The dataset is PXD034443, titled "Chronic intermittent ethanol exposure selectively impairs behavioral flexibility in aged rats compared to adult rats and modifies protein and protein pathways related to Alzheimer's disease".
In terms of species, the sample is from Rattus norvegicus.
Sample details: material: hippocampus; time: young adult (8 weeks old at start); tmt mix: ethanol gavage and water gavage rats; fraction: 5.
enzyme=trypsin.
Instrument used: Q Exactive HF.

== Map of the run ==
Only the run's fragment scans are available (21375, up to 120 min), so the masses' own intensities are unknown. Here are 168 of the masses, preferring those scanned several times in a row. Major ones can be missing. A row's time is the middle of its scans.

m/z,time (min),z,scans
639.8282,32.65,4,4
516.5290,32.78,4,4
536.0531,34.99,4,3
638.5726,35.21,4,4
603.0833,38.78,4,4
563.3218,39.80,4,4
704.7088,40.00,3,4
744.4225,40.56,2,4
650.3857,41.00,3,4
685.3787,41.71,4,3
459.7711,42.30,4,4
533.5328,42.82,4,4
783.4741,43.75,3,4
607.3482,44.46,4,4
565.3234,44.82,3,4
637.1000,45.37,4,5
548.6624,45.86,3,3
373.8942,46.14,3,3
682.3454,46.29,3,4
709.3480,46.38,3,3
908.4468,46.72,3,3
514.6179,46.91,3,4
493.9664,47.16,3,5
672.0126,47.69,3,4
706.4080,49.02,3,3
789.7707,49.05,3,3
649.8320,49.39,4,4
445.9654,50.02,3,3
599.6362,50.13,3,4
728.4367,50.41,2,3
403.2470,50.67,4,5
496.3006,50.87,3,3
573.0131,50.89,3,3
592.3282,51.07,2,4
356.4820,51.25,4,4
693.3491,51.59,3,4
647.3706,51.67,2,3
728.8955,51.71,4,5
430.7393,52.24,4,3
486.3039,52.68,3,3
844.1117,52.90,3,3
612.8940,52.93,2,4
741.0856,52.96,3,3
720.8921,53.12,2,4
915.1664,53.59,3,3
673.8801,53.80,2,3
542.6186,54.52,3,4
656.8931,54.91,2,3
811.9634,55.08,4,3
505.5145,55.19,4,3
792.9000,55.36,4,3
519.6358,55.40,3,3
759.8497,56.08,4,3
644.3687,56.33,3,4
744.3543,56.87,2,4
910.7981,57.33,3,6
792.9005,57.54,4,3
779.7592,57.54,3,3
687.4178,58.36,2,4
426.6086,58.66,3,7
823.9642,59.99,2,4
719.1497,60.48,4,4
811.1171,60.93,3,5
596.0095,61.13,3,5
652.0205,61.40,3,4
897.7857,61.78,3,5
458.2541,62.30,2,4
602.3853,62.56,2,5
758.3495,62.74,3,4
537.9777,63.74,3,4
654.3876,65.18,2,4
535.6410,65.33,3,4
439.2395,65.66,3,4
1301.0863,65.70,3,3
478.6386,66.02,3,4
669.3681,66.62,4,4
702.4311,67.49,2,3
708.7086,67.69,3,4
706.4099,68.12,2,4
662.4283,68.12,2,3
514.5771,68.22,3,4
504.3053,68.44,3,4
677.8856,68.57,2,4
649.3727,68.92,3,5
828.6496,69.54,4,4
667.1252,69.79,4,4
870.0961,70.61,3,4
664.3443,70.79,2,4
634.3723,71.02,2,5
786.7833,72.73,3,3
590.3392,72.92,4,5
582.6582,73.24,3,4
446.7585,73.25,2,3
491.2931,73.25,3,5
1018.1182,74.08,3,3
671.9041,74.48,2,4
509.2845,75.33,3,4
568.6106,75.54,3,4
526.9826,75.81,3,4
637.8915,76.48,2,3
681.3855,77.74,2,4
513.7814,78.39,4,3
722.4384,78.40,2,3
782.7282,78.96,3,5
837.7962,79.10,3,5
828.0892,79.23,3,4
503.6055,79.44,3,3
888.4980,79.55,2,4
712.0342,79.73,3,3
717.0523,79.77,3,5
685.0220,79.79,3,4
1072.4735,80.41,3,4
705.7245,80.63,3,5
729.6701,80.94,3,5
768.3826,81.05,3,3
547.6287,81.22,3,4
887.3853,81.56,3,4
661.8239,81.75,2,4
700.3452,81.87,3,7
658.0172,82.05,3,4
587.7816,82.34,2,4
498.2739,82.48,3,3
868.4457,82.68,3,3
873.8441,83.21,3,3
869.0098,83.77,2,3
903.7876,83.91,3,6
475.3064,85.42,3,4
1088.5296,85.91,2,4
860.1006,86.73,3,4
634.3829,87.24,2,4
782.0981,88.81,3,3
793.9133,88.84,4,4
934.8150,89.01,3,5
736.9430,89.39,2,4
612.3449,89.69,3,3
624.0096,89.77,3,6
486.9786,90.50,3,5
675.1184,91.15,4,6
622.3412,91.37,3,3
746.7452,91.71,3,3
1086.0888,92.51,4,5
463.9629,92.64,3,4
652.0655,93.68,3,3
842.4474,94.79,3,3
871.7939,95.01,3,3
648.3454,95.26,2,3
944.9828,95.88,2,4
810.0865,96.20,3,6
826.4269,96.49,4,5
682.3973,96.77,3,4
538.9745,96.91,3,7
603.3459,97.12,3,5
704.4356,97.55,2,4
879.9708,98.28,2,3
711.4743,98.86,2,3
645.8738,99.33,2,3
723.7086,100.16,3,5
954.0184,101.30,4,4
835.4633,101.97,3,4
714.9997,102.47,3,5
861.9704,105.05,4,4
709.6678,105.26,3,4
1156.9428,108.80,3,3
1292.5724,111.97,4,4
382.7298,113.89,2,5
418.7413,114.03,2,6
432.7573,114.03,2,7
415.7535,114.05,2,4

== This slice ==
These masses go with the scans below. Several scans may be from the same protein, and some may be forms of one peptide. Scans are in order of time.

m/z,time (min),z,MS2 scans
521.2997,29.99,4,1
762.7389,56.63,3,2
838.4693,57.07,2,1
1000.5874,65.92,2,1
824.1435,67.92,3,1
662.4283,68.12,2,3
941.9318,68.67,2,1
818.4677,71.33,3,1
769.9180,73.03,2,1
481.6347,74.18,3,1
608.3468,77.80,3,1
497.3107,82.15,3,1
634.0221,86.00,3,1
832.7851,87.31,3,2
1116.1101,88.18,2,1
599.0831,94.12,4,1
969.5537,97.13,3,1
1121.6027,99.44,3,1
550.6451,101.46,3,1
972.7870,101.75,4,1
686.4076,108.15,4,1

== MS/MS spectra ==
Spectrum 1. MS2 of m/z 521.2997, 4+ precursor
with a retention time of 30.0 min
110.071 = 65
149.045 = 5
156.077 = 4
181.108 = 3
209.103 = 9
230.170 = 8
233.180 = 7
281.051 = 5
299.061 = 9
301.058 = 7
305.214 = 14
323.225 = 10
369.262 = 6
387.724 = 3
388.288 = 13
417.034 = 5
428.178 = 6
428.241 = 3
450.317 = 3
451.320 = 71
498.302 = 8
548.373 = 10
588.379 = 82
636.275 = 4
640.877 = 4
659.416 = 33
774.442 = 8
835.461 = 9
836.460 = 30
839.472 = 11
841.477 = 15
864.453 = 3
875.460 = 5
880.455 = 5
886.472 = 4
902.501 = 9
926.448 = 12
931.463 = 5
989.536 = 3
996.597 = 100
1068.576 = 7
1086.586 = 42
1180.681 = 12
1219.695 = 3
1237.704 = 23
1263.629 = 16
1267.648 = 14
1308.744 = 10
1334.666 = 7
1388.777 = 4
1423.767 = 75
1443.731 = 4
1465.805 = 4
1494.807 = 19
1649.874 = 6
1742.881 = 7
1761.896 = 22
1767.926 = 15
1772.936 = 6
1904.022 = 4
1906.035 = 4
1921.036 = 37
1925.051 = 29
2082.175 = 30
Sequence: (tmtpro)-K(tmtpro)GSDPSGADAHK(tmtpro)
P(correct): 99%
Explained peaks:
110.071,immonium H
181.108,int(AH-CO)
209.103,int(AH)
305.214,intact tag
369.262,b1 2+
387.724,y4 2+
428.178,int(PSGAD)
451.320,y1
588.379,y2
659.416,y3
774.442,y4
902.501,y6
989.536,y7
996.597,b4
1068.576,y8-H2O
1086.586,y8
1180.681,b6
1219.695,b7-H2O
1237.704,b7
1308.744,b8
1423.767,b9
1494.807,b10
2082.175,precursor

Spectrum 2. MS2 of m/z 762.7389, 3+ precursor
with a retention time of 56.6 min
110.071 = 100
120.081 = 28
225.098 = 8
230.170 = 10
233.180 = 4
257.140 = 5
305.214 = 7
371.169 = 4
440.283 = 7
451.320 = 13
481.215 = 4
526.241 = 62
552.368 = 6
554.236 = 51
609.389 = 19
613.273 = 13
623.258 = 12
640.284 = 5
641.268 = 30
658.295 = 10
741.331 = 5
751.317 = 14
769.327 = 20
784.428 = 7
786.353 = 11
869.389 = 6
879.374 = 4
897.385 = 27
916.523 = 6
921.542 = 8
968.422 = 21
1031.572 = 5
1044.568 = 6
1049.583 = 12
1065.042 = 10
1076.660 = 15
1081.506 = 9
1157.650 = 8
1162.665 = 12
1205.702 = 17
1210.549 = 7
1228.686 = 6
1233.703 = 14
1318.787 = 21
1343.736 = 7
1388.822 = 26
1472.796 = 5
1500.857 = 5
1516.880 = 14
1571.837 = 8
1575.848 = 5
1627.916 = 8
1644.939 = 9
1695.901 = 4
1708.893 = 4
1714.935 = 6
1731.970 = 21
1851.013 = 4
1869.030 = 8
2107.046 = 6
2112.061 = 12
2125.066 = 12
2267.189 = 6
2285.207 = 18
Sequence: no peptide assigned

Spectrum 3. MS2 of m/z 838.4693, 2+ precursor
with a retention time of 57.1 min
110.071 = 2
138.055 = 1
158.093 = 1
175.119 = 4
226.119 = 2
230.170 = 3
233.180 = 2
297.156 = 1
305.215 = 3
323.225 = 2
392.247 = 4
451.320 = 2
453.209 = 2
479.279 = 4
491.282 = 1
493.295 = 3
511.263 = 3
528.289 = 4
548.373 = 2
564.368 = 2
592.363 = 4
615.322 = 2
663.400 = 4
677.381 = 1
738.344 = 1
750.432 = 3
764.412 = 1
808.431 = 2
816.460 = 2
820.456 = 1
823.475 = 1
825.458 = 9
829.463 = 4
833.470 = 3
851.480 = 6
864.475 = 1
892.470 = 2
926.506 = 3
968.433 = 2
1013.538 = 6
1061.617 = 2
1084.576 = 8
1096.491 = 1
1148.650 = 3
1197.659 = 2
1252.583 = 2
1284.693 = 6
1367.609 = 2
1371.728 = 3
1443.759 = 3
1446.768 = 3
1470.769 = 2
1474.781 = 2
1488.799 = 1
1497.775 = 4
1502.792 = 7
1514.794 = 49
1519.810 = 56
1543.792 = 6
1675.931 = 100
Sequence: (tmtpro)-SSIASTPLSPQAGR
P(correct): 99%
Explained peaks:
158.093,y1-NH3
175.119,y1
297.156,int(PQA)
305.215,intact tag
392.247,b1
479.279,b2
511.263,y5-NH3
528.289,y5
564.368,a3
592.363,b3
615.322,y6
663.400,b4
750.432,b5
808.431,y8-NH3
825.458,y8
829.463,precursor-H2O 2+
833.470,b6-H2O
851.480,b6
926.506,y9
1013.538,y10
1061.617,b8
1084.576,y11
1148.650,b9
1197.659,y12
1284.693,y13
1675.931,precursor

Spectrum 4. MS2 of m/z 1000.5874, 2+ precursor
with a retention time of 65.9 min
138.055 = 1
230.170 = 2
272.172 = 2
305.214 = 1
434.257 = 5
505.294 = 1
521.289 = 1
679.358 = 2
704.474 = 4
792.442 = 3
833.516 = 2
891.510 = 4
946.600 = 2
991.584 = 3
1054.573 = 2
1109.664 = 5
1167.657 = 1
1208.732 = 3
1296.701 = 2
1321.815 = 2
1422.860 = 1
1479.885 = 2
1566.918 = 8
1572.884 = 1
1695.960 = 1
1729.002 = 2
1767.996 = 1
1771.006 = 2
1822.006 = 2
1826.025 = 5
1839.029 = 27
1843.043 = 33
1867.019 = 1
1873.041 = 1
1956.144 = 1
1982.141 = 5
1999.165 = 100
Sequence: (tmtpro)-ESGTLVYIEK(tmtpro)PR
P(correct): 99%
Explained peaks:
272.172,y2
305.214,intact tag
434.257,b1
521.289,b2
679.358,b4
704.474,y3
792.442,b5
833.516,y4
891.510,b6
946.600,y5
991.584,precursor-H2O 2+
1054.573,b7
1109.664,y6
1167.657,b8
1208.732,y7
1296.701,b9
1321.815,y8
1422.860,y9
1479.885,y10
1566.918,y11
1729.002,b10

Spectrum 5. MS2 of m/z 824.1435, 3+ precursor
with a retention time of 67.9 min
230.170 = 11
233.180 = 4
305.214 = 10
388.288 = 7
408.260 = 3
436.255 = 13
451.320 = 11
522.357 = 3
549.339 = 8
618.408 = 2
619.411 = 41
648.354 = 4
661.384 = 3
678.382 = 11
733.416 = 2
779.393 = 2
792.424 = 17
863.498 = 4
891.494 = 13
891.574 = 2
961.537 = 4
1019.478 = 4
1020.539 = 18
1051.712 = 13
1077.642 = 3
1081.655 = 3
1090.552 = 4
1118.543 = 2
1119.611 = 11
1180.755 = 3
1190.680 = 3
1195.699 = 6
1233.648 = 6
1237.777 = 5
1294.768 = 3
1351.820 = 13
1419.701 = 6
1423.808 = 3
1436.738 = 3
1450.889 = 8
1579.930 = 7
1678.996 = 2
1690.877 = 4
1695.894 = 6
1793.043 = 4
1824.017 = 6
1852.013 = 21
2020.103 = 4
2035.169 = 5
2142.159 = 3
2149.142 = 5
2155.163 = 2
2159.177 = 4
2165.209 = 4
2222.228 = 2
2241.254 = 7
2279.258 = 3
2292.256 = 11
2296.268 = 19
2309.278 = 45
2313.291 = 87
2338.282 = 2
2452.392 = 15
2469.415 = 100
Sequence: (tmtpro)-MLENVEVNGEK(tmtpro)PAK(tmtpro)
P(correct): 99%
Explained peaks:
305.214,intact tag
408.260,a1
436.255,b1
451.320,y1
522.357,y2
549.339,b2
619.411,y3
678.382,b3
733.416,int(NGEK(tmtpro))
792.424,b4
863.498,a5
891.494,b5
961.537,y12 2+
1020.539,b6
1051.712,y4
1119.611,b7
1180.755,y5
1233.648,b8
1237.777,y6
1351.820,y7
1419.701,b10
1450.889,y8
1579.930,y9
1678.996,y10
1793.043,y11
1824.017,a11
1852.013,b11
2020.103,b13
2035.169,y13

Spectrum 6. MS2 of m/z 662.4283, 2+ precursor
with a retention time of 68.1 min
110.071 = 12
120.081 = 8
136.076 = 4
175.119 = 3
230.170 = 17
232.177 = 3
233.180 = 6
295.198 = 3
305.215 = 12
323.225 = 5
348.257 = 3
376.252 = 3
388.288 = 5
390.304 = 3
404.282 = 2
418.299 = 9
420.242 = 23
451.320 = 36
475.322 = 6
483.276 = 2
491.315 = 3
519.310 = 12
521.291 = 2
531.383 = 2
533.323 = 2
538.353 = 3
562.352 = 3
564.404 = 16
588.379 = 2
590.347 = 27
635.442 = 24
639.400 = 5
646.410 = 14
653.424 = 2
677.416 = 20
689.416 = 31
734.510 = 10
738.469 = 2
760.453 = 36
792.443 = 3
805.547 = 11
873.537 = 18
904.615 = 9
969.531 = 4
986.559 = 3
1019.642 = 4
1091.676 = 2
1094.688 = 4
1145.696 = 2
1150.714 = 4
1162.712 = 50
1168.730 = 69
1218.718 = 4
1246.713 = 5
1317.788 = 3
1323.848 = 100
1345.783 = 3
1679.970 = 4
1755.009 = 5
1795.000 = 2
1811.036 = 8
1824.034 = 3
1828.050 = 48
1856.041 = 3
Sequence: (tmtpro)-DVAVAIK(tmtpro)
P(correct): 99%
Explained peaks:
305.215,intact tag
420.242,b1
451.320,y1
491.315,a2
519.310,b2
562.352,a3
564.404,y2
590.347,b3
635.442,y3
653.424,precursor-H2O 2+
689.416,b4
734.510,y4
760.453,b5
805.547,y5
873.537,b6
904.615,y6
1323.848,precursor

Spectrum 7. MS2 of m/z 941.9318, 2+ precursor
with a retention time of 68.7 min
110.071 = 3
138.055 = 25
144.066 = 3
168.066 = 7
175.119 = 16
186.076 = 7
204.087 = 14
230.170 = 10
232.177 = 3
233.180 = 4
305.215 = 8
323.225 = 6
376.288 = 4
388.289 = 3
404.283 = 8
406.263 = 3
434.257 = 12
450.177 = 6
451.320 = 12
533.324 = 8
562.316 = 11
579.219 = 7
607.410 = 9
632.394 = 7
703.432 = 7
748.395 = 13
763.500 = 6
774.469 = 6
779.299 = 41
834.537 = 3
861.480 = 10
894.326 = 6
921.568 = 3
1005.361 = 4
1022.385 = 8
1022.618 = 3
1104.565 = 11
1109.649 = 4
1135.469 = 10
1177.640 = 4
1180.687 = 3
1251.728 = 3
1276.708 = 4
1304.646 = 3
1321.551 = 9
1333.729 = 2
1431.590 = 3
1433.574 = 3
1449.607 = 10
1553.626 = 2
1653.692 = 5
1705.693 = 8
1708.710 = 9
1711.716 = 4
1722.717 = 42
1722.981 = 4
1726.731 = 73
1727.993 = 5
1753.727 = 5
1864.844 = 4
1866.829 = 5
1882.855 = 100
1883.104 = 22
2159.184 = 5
Sequence: (tmtpro)-EQWIQDAEEC(cam)DR
P(correct): 99%
Explained peaks:
175.119,y1
305.215,intact tag
406.263,a1
434.257,b1
450.177,y3
562.316,b2
579.219,y4
748.395,b3
779.299,y6
861.480,b4
894.326,y7
1005.361,y8-NH3
1022.385,y8
1104.565,b6
1135.469,y9
1304.646,b8
1321.551,y10
1431.590,y11-H2O
1449.607,y11
1882.855,precursor

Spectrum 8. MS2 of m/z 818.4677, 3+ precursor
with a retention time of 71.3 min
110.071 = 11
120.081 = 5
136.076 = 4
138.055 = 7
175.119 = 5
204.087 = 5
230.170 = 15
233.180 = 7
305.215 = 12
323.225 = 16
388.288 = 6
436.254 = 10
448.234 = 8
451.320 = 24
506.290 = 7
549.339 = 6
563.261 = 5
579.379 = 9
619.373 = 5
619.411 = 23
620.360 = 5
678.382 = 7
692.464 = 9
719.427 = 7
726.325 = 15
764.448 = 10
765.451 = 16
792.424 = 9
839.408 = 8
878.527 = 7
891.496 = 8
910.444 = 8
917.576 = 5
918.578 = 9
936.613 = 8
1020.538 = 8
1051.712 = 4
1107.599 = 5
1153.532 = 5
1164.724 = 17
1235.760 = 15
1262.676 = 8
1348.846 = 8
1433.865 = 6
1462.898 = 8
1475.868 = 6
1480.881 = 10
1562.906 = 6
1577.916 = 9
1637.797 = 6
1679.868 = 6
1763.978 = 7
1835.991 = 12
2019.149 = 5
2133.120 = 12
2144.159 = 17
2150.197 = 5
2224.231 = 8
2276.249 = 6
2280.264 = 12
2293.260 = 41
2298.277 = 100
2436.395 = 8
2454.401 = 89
Sequence: (tmtpro)-MLENVEVN(-nh3)GEK(tmtpro)PAK(tmtpro)
P(correct): 35%
Explained peaks:
305.215,intact tag
436.254,b1
451.320,y1
549.339,b2
619.411,y3
678.382,b3
792.424,b4
891.496,b5
1020.538,b6
1051.712,y4
1433.865,y8
1562.906,y9

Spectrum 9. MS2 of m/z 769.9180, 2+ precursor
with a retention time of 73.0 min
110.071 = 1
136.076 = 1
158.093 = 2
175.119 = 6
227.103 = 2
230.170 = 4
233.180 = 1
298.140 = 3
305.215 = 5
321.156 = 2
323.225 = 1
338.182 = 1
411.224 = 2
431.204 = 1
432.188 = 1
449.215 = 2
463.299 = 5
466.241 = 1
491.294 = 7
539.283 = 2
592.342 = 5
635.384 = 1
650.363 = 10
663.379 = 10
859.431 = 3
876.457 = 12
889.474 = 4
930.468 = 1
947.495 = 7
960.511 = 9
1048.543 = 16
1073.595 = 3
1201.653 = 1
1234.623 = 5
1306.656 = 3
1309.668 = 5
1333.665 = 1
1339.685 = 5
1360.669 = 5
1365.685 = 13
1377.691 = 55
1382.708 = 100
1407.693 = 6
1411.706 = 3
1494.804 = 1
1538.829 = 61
Sequence: (tmtpro)-WTAPEAIQYR
P(correct): 99%
Explained peaks:
136.076,immonium Y
158.093,y1-NH3
175.119,y1
298.140,int(APE)
305.215,intact tag
321.156,y2-NH3
338.182,y2
411.224,int(PEAI)
449.215,y3-NH3
463.299,a1
466.241,y3
491.294,b1
539.283,int(PEAIQ)
592.342,b2
635.384,a3
650.363,y5
663.379,b3
859.431,y7-NH3
876.457,y7
889.474,b5
930.468,y8-NH3
947.495,y8
960.511,b6
1048.543,y9
1073.595,b7
1201.653,b8
1538.829,precursor

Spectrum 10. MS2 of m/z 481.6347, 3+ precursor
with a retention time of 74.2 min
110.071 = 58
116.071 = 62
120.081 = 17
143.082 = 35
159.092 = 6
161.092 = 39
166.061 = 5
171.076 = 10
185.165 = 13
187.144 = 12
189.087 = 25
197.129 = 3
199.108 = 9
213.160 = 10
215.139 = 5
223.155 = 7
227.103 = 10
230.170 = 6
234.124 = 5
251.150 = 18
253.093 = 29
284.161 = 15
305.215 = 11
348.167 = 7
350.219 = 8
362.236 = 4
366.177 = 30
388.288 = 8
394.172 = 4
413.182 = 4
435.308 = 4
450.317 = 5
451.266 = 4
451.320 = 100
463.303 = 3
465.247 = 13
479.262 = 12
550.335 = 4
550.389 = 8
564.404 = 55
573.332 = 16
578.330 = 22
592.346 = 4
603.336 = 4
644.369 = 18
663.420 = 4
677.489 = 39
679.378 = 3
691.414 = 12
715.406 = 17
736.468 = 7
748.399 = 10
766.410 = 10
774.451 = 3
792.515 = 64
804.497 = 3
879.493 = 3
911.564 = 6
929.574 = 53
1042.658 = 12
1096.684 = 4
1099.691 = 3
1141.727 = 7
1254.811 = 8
Sequence: STLVLHDLLK(tmtpro)
P(correct): 99%
Explained peaks:
110.071,immonium H
161.092,a2
171.076,b2-H2O
185.165,int(LV-CO)
187.144,int(TL-CO)
189.087,b2
197.129,int(TL-H2O)
213.160,int(LV)
215.139,int(TL)
223.155,int(LH-CO)
251.150,int(LH)
253.093,int(HD)
284.161,b3-H2O
305.215,intact tag
350.219,int(VLH)
366.177,int(LHD)
451.320,y1
463.303,int(LVLH)
465.247,int(VLHD)
479.262,int(LHDL)
564.404,y2
677.489,y3
748.399,b7-H2O
766.410,b7
792.515,y4
879.493,b8
911.564,y5-H2O
929.574,y5
1042.658,y6
1141.727,y7
1254.811,y8

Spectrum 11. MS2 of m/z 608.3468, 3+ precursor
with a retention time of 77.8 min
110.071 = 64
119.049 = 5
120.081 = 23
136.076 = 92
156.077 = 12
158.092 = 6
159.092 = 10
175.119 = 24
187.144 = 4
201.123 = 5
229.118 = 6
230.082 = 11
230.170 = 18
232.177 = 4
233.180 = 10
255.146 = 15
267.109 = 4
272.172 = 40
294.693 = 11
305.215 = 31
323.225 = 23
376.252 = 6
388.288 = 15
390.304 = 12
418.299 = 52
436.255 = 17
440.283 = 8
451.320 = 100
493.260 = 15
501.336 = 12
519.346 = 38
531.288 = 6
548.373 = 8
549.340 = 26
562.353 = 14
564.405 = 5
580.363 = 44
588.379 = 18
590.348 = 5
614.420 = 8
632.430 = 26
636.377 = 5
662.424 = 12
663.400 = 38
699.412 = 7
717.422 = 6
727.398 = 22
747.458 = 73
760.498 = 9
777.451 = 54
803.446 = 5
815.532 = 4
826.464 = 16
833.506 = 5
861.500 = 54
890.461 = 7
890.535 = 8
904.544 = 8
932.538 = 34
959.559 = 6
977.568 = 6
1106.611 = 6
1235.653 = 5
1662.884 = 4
Sequence: (tmtpro)-MLLDLSEEHK(tmtpro)
P(correct): 99%
Explained peaks:
110.071,immonium H
294.693,y2 2+
305.215,intact tag
436.255,b1
451.320,y1
549.340,b2
588.379,y2
662.424,b3
699.412,y3-H2O
717.422,y3
777.451,b4
890.535,b5
959.559,b6-H2O
977.568,b6
1106.611,b7
1235.653,b8

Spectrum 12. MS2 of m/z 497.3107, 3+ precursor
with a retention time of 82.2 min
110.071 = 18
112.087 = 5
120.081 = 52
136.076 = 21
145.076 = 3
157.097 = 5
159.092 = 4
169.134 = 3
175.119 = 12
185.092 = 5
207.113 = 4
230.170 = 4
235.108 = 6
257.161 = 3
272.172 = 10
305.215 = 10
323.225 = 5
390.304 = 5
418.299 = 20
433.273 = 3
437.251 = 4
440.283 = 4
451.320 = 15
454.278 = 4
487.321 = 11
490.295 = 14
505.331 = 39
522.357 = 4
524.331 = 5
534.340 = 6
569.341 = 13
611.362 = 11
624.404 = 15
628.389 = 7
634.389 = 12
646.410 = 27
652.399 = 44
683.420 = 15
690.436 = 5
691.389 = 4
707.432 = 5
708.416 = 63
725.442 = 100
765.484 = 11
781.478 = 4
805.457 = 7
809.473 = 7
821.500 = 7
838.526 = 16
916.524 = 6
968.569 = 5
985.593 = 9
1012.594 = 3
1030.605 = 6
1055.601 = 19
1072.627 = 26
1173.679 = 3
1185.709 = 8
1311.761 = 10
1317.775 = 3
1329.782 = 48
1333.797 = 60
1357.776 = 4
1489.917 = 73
Sequence: (tmtpro)-LSFLPSLRPR
P(correct): 99%
Explained peaks:
112.087,immonium R-NH3
120.081,immonium F
157.097,int(PS-CO)
175.119,y1
185.092,int(PS)
207.113,int(SF-CO)
235.108,int(SF)
272.172,y2
305.215,intact tag
390.304,a1
418.299,b1
454.278,int(PSLR)
487.321,b2-H2O
505.331,b2
524.331,y4-NH3
611.362,y5-NH3
624.404,a3
628.389,y5
634.389,b3-H2O
652.399,b3
707.432,y6-H2O
708.416,y6-NH3
725.442,y6
765.484,b4
821.500,y7-NH3
838.526,y7
968.569,y8-NH3
985.593,y8
1055.601,y9-NH3
1072.627,y9
1489.917,precursor

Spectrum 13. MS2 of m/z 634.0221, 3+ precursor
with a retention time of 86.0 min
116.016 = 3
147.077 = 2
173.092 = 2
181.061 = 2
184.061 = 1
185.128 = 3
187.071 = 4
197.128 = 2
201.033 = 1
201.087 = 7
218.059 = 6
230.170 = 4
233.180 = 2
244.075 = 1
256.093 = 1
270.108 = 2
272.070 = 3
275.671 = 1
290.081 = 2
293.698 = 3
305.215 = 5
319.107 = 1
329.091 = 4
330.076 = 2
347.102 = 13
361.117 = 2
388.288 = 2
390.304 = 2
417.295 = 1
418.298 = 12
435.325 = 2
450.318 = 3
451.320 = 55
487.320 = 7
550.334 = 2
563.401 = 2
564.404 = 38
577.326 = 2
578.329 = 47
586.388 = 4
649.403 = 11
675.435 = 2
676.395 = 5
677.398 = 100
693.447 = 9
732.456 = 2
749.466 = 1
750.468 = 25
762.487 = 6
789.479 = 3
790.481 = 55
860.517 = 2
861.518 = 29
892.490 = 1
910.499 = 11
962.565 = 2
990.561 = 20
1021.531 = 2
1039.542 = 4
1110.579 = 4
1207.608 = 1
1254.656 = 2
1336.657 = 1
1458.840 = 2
Sequence: (tmtpro)-LC(cam)VIAEC(cam)GELK(tmtpro)
P(correct): 99%
Explained peaks:
173.092,int(AE-CO)
185.128,int(IA)
187.071,int(GE)
201.087,int(AE)
218.059,int(C(cam)G)
272.070,int(EC(cam)-H2O)
290.081,int(EC(cam))
305.215,intact tag
329.091,int(EC(cam)G-H2O)
347.102,int(EC(cam)G)
361.117,int(AEC(cam))
390.304,a1
418.298,b1
451.320,y1
550.334,a2
564.404,y2
578.329,b2
649.403,a3
675.435,y3-H2O
677.398,b3
693.447,y3
732.456,y4-H2O
750.468,y4
762.487,a4
790.481,b4
861.518,b5
892.490,y5-H2O
910.499,y5
962.565,a6
990.561,b6
1021.531,y6-H2O
1039.542,y6
1110.579,y7
1207.608,b8
1336.657,b9

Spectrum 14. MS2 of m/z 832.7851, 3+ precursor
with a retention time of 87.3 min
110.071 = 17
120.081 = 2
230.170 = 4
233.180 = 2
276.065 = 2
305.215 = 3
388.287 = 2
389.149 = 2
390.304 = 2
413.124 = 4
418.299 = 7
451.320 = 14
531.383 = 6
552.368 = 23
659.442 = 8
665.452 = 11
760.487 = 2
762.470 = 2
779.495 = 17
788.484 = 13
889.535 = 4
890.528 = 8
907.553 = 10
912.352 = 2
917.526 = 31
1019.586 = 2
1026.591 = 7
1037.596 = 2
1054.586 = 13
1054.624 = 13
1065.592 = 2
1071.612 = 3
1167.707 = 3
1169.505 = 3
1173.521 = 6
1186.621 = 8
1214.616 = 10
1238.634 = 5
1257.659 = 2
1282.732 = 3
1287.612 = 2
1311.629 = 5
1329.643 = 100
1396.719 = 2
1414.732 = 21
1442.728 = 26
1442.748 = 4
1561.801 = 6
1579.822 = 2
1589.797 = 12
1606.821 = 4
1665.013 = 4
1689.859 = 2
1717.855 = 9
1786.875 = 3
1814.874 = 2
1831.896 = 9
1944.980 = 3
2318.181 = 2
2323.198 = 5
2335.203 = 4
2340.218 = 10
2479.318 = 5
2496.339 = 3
Sequence: (tmtpro)-LLQEEHC(cam)DIFQNLTK(tmtpro)
P(correct): 99%
Explained peaks:
110.071,immonium H
120.081,immonium F
276.065,int(C(cam)D)
305.215,intact tag
389.149,int(C(cam)DI)
390.304,a1
413.124,int(HC(cam)D)
418.299,b1
451.320,y1
531.383,b2
552.368,y2
659.442,b3
665.452,y3
760.487,a4
762.470,y4-NH3
779.495,y4
788.484,b4
889.535,y5-H2O
890.528,y5-NH3
907.553,y5
917.526,b5
1026.591,a6
1037.596,y6-NH3
1054.586,b6
1054.624,y6
1167.707,y7
1186.621,a7
1214.616,b7
1282.732,y8
1311.629,b8-H2O
1329.643,b8
1414.732,a9
1442.728,b9
1561.801,y10-H2O
1579.822,y10
1589.797,b10
1689.859,a11
1717.855,b11
1814.874,b12-NH3
1831.896,b12
1944.980,b13
2496.339,precursor

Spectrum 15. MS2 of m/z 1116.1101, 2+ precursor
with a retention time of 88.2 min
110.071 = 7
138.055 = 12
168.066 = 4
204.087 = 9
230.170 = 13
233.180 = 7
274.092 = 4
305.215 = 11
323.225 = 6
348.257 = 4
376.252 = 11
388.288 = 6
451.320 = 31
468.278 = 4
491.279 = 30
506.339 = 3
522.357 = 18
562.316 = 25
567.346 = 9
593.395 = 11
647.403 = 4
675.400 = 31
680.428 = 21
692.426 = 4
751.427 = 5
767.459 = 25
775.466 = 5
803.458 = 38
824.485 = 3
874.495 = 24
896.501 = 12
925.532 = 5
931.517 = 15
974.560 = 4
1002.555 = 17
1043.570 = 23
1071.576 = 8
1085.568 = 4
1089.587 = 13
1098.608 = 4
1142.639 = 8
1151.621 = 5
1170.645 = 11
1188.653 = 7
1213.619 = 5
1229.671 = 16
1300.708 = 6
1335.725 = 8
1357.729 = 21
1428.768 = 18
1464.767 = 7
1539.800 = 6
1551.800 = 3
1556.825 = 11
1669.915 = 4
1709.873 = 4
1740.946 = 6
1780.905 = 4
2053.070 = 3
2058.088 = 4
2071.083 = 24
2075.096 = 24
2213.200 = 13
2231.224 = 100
Sequence: (tmtpro)-ADALQAGASVFESSAAK(tmtpro)
P(correct): 99%
Explained peaks:
305.215,intact tag
348.257,a1
376.252,b1
451.320,y1
491.279,b2
522.357,y2
562.316,b3
593.395,y3
647.403,a4
675.400,b4
680.428,y4
767.459,y5
775.466,a5
803.458,b5
874.495,b6
896.501,y6
931.517,b7
974.560,a8
1002.555,b8
1043.570,y7
1071.576,b9-H2O
1089.587,b9
1142.639,y8
1170.645,b10-H2O
1188.653,b10
1229.671,y9
1300.708,y10
1335.725,b11
1357.729,y11
1428.768,y12
1464.767,b12
1539.800,y13-NH3
1551.800,b13
1556.825,y13
1669.915,y14
1709.873,b15
1740.946,y15
1780.905,b16
2231.224,precursor
Probable second peptide in the scan: (tmtpro)-YVISGTC(cam)QISEGNLVQQK(tmtpro)PAEFHLGLTEGQDK(tmtpro), charge 4, m/z 1115.60; its peaks: b2 567.346, y4 751.427, b5 824.485, b6 925.532, b7 1085.568, y8 1151.621, b8 1213.619

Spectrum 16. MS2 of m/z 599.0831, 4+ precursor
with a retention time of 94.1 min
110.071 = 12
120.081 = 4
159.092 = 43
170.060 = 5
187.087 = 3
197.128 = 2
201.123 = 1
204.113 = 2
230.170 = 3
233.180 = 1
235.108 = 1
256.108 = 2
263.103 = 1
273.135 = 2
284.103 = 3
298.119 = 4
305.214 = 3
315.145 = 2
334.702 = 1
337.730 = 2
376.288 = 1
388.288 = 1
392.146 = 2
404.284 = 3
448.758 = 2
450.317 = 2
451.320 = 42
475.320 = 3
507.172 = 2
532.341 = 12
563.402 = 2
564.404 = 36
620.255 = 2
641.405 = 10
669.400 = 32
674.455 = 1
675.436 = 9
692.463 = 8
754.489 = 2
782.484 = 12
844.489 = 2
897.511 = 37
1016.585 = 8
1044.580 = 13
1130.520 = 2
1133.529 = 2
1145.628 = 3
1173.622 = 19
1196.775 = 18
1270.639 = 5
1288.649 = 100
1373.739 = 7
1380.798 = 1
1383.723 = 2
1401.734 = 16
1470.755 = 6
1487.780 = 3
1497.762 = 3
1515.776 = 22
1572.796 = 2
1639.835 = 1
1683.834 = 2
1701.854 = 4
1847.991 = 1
Sequence: (tmtpro)-VAGHIDFEDLNWQIK(tmtpro)
P(correct): 99%
Explained peaks:
110.071,immonium H
120.081,immonium F
159.092,immonium W
235.108,int(DF-CO)
263.103,int(DF)
305.214,intact tag
315.145,int(WQ)
376.288,a1
392.146,int(DFE)
404.284,b1
451.320,y1
475.320,b2
507.172,int(DFED)
532.341,b3
564.404,y2
641.405,a4
669.400,b4
674.455,y3-H2O
675.436,y3-NH3
692.463,y3
754.489,a5
782.484,b5
897.511,b6
1016.585,a7
1044.580,b7
1145.628,a8
1173.622,b8
1270.639,b9-H2O
1288.649,b9
1373.739,a10
1383.723,b10-H2O
1401.734,b10
1487.780,a11
1497.762,b11-H2O
1515.776,b11
1683.834,b12-H2O
1701.854,b12

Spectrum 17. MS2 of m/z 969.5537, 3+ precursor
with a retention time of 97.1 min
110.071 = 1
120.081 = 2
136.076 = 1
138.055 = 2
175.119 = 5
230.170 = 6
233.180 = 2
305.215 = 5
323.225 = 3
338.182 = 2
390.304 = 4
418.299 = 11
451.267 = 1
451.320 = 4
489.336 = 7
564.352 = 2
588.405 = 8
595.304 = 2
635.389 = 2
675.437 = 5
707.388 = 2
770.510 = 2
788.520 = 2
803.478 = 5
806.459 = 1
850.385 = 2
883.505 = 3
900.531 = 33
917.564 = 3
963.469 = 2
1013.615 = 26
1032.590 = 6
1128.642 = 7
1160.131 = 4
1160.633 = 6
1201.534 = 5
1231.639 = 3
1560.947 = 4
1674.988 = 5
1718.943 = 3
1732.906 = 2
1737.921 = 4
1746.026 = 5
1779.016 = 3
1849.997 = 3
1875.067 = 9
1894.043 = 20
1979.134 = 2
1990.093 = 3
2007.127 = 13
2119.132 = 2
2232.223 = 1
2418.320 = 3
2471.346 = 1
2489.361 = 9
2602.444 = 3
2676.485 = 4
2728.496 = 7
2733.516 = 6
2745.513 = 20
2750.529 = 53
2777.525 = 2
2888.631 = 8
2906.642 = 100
Sequence: (tmtpro)-IAVSIEDEANK(tmtpro)DLPPAALLYR
P(correct): 99%
Explained peaks:
136.076,immonium Y
175.119,y1
305.215,intact tag
338.182,y2
390.304,a1
418.299,b1
451.267,y3
489.336,b2
564.352,y4
588.405,b3
635.389,y5
675.437,b4
770.510,b5-H2O
788.520,b5
803.478,y7
883.505,y8-NH3
900.531,y8
917.564,b6
1013.615,y9
1032.590,b7
1128.642,y10
1160.131,y18 2+
1160.633,y18 2+ M+1
1560.947,y11
1674.988,y12
1746.026,y13
1779.016,b11
1875.067,y14
1894.043,b12
1979.134,a13
1990.093,y15
2007.127,b13
2119.132,y16
2232.223,y17
2418.320,y19
2471.346,y20-H2O
2489.361,y20
2906.642,precursor

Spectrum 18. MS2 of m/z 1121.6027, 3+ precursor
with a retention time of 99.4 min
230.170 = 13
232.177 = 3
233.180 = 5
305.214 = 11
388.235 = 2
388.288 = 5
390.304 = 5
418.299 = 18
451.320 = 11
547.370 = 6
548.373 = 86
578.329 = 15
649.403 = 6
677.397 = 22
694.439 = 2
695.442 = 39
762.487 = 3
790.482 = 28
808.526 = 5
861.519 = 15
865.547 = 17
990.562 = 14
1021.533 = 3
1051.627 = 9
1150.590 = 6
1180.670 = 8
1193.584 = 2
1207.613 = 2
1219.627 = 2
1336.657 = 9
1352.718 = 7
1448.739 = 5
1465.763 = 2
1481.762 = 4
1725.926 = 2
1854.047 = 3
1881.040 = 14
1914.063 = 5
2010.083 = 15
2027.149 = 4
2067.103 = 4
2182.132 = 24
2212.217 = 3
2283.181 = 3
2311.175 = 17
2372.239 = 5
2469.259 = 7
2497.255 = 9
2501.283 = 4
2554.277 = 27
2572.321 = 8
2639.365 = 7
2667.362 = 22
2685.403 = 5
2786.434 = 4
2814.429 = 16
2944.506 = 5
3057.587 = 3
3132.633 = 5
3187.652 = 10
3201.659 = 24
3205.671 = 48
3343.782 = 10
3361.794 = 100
Against scan 13, the neutral mass is about 1462.74 Da heavier. The peaks in common include that scan's b2, b3, b4, b5, b6, b8, b9 and y1. Shifted by that mass: scan 13's y2 to 2027.149 (y12 here).
Sequence: (tmtpro)-LC(cam)VIAEC(cam)GELK(tmtpro)EGDEWGIFPK(tmtpro)
P(correct): 99%
Explained peaks:
305.214,intact tag
390.304,a1
418.299,b1
451.320,y1
548.373,y2
578.329,b2
649.403,a3
677.397,b3
695.442,y3
762.487,a4
790.482,b4
808.526,y4
861.519,b5
865.547,y5
990.562,b6
1051.627,y6
1150.590,b7
1180.670,y7
1207.613,b8
1336.657,b9
1352.718,y9
1481.762,y10
1914.063,y11
2027.149,y12

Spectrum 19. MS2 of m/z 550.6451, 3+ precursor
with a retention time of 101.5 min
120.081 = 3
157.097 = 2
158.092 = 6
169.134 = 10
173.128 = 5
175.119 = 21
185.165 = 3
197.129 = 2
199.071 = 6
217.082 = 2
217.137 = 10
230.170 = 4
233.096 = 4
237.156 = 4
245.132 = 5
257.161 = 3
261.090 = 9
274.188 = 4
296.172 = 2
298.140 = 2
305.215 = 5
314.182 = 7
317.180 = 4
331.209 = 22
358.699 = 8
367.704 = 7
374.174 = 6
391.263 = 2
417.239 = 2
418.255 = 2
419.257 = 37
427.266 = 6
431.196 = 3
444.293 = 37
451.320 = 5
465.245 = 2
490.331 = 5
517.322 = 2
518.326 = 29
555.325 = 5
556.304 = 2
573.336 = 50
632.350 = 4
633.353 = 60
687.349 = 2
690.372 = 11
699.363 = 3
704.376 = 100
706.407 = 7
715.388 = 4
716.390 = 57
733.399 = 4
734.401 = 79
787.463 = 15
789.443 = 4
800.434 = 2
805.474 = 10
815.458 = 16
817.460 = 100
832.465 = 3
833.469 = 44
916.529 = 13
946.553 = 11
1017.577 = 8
Sequence: (tmtpro)-NVDTVLMELGVR
P(correct): 99%
Explained peaks:
157.097,int(GV)
158.092,y1-NH3
175.119,y1
199.071,int(DT-H2O)
217.082,int(DT)
217.137,int(LM-CO)
233.096,int(ME-CO)
245.132,int(LM)
257.161,y2-NH3
261.090,int(ME)
274.188,y2
305.215,intact tag
314.182,y3-NH3
331.209,y3
374.174,int(LME)
391.263,a1
419.257,b1
427.266,y4-NH3
431.196,int(MELG)
444.293,y4
490.331,a2
518.326,b2
555.325,y5-H2O
556.304,y5-NH3
573.336,y5
633.353,b3
687.349,y6-NH3
704.376,y6
706.407,a4
716.390,b4-H2O
734.401,b4
800.434,y7-NH3
805.474,a5
815.458,b5-H2O
817.460,y7
833.469,b5
916.529,y8
946.553,b6
1017.577,y9

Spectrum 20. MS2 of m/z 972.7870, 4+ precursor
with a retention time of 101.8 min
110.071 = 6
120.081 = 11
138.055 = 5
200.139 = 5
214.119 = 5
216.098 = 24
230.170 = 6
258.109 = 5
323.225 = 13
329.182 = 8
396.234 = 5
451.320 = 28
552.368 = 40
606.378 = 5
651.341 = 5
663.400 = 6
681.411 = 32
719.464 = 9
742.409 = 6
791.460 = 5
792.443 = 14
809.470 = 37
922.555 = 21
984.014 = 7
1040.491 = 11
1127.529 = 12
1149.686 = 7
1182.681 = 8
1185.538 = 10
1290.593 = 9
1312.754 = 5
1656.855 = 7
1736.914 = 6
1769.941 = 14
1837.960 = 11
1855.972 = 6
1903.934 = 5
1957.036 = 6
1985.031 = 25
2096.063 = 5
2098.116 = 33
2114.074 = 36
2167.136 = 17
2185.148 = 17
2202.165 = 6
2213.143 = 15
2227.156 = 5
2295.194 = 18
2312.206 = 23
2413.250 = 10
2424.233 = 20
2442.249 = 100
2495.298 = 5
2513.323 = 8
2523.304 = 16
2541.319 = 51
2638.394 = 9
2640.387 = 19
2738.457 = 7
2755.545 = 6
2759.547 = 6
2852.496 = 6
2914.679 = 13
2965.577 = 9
Sequence: (tmtpro)-TNLPLGPSIDTHGETFLSQEVVVNLLQETK(tmtpro)
P(correct): 99%
Explained peaks:
110.071,immonium H
120.081,immonium F
214.119,int(VN)
216.098,int(SQ)
258.109,int(QE)
329.182,int(LSQ)
396.234,y4-H2O 2+
451.320,y1
552.368,y2
663.400,y3-H2O
681.411,y3
791.460,y4-H2O
792.443,y4-NH3
809.470,y4
922.555,y5
984.014,b16-H2O 2+
1149.686,y7
1312.754,b10
1736.914,b14
1837.960,b15
1957.036,a16
1985.031,b16
2098.116,b17
2167.136,b18-H2O
2185.148,b18
2295.194,b19-H2O
2424.233,b20-H2O
2442.249,b20
2513.323,a21
2523.304,b21-H2O
2541.319,b21
2640.387,b22

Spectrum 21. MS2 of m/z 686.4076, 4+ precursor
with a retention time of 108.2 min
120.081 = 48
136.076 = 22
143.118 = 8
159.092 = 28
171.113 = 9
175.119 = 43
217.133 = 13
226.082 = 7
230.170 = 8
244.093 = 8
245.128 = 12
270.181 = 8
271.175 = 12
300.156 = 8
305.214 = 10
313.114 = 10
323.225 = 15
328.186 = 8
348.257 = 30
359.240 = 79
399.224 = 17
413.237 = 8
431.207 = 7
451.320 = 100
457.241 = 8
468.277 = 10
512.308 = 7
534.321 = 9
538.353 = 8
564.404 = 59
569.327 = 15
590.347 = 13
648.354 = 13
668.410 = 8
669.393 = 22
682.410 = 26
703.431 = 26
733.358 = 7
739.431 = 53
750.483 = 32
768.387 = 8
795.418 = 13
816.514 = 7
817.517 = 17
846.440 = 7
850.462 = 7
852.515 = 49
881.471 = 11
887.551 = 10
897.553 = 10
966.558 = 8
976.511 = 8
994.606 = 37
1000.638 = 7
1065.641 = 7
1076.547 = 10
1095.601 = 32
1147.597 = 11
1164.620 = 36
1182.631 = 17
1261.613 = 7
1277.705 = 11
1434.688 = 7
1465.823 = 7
Sequence: (tmtpro)-YTIGLNESLLGIVAPFWLK(tmtpro)
P(correct): 99%
Explained peaks:
120.081,immonium F
136.076,immonium Y
143.118,int(IG-CO)
159.092,immonium W
171.113,int(IG)
217.133,int(PF-CO)
226.082,int(NE-H2O)
244.093,int(NE)
245.128,int(PF)
270.181,int(GIV)
305.214,intact tag
431.207,int(PFW)
451.320,y1
468.277,b1
564.404,y2
569.327,b2
682.410,b3
739.431,b4
750.483,y3
852.515,b5
897.553,y4
966.558,b6
994.606,y5
1065.641,y6
1095.601,b7
1164.620,b8-H2O
1182.631,b8
1277.705,b9-H2O
1465.823,b11

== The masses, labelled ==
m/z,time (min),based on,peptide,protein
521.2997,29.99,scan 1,(tmtpro)-K(tmtpro)GSDPSGADAHK(tmtpro),Epb41l2
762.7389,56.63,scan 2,no label,-
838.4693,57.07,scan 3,(tmtpro)-SSIASTPLSPQAGR,Etl4
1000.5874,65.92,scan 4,(tmtpro)-ESGTLVYIEK(tmtpro)PR,Etl4
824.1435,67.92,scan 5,(tmtpro)-MLENVEVNGEK(tmtpro)PAK(tmtpro),Ppid
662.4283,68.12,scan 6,(tmtpro)-DVAVAIK(tmtpro),Epha7
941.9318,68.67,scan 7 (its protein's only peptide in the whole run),(tmtpro)-EQWIQDAEEC(cam)DR,Prpf6 (rests on one peptide)
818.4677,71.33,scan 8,(tmtpro)-MLENVEVN(-nh3)GEK(tmtpro)PAK(tmtpro) (only a guess),"Ppid, if the peptide is right"
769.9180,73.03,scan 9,(tmtpro)-WTAPEAIQYR,Epha7
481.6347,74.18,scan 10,STLVLHDLLK(tmtpro),Bcr (or a close relative)
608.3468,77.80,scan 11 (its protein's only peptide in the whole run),(tmtpro)-MLLDLSEEHK(tmtpro),Commd2 (rests on one peptide)
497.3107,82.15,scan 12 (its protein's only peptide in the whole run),(tmtpro)-LSFLPSLRPR,Gpr62 (rests on one peptide)
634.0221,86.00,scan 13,(tmtpro)-LC(cam)VIAEC(cam)GELK(tmtpro),Ppid
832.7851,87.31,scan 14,(tmtpro)-LLQEEHC(cam)DIFQNLTK(tmtpro),Pde4b
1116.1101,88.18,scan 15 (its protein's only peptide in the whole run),(tmtpro)-ADALQAGASVFESSAAK(tmtpro),Vamp1 (rests on one peptide)
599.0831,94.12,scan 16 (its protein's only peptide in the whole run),(tmtpro)-VAGHIDFEDLNWQIK(tmtpro),Retinol dehydrogenase 13 (A0A8I6AG15) (rests on one peptide)
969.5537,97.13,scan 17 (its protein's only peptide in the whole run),(tmtpro)-IAVSIEDEANK(tmtpro)DLPPAALLYR,Fam120a (rests on one peptide)
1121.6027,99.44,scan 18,(tmtpro)-LC(cam)VIAEC(cam)GELK(tmtpro)EGDEWGIFPK(tmtpro),Ppid
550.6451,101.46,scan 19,(tmtpro)-NVDTVLMELGVR,Exoc5
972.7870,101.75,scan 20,(tmtpro)-TNLPLGPSIDTHGETFLSQEVVVNLLQETK(tmtpro),Exoc5
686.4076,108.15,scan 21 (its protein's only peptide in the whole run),(tmtpro)-YTIGLNESLLGIVAPFWLK(tmtpro),Eci1 (rests on one peptide)

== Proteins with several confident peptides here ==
- Scans 3 and 4: 2 peptides of Enhancer trap locus 4 (Etl4, A0A8I6GEH8). These scans cover residues 566-577 and 1882-1895 of its 1992 residues.
- Scans 5, 13 and 18: 3 peptides of Peptidyl-prolyl cis-trans isomerase D (Ppid, Q6DGG0). These scans cover residues 161-195 of its 370 residues. Scan 8 may belong here too.
- Scans 6 and 9: 2 peptides of Ephrin type-A receptor 7 (Epha7, P54759). These scans cover residues 659-665 and 802-811 of its 998 residues.
- Scans 19 and 20: 2 peptides of Exocyst complex component 5 (Exoc5, P97878). These scans cover residues 395-424 and 598-609 of its 708 residues.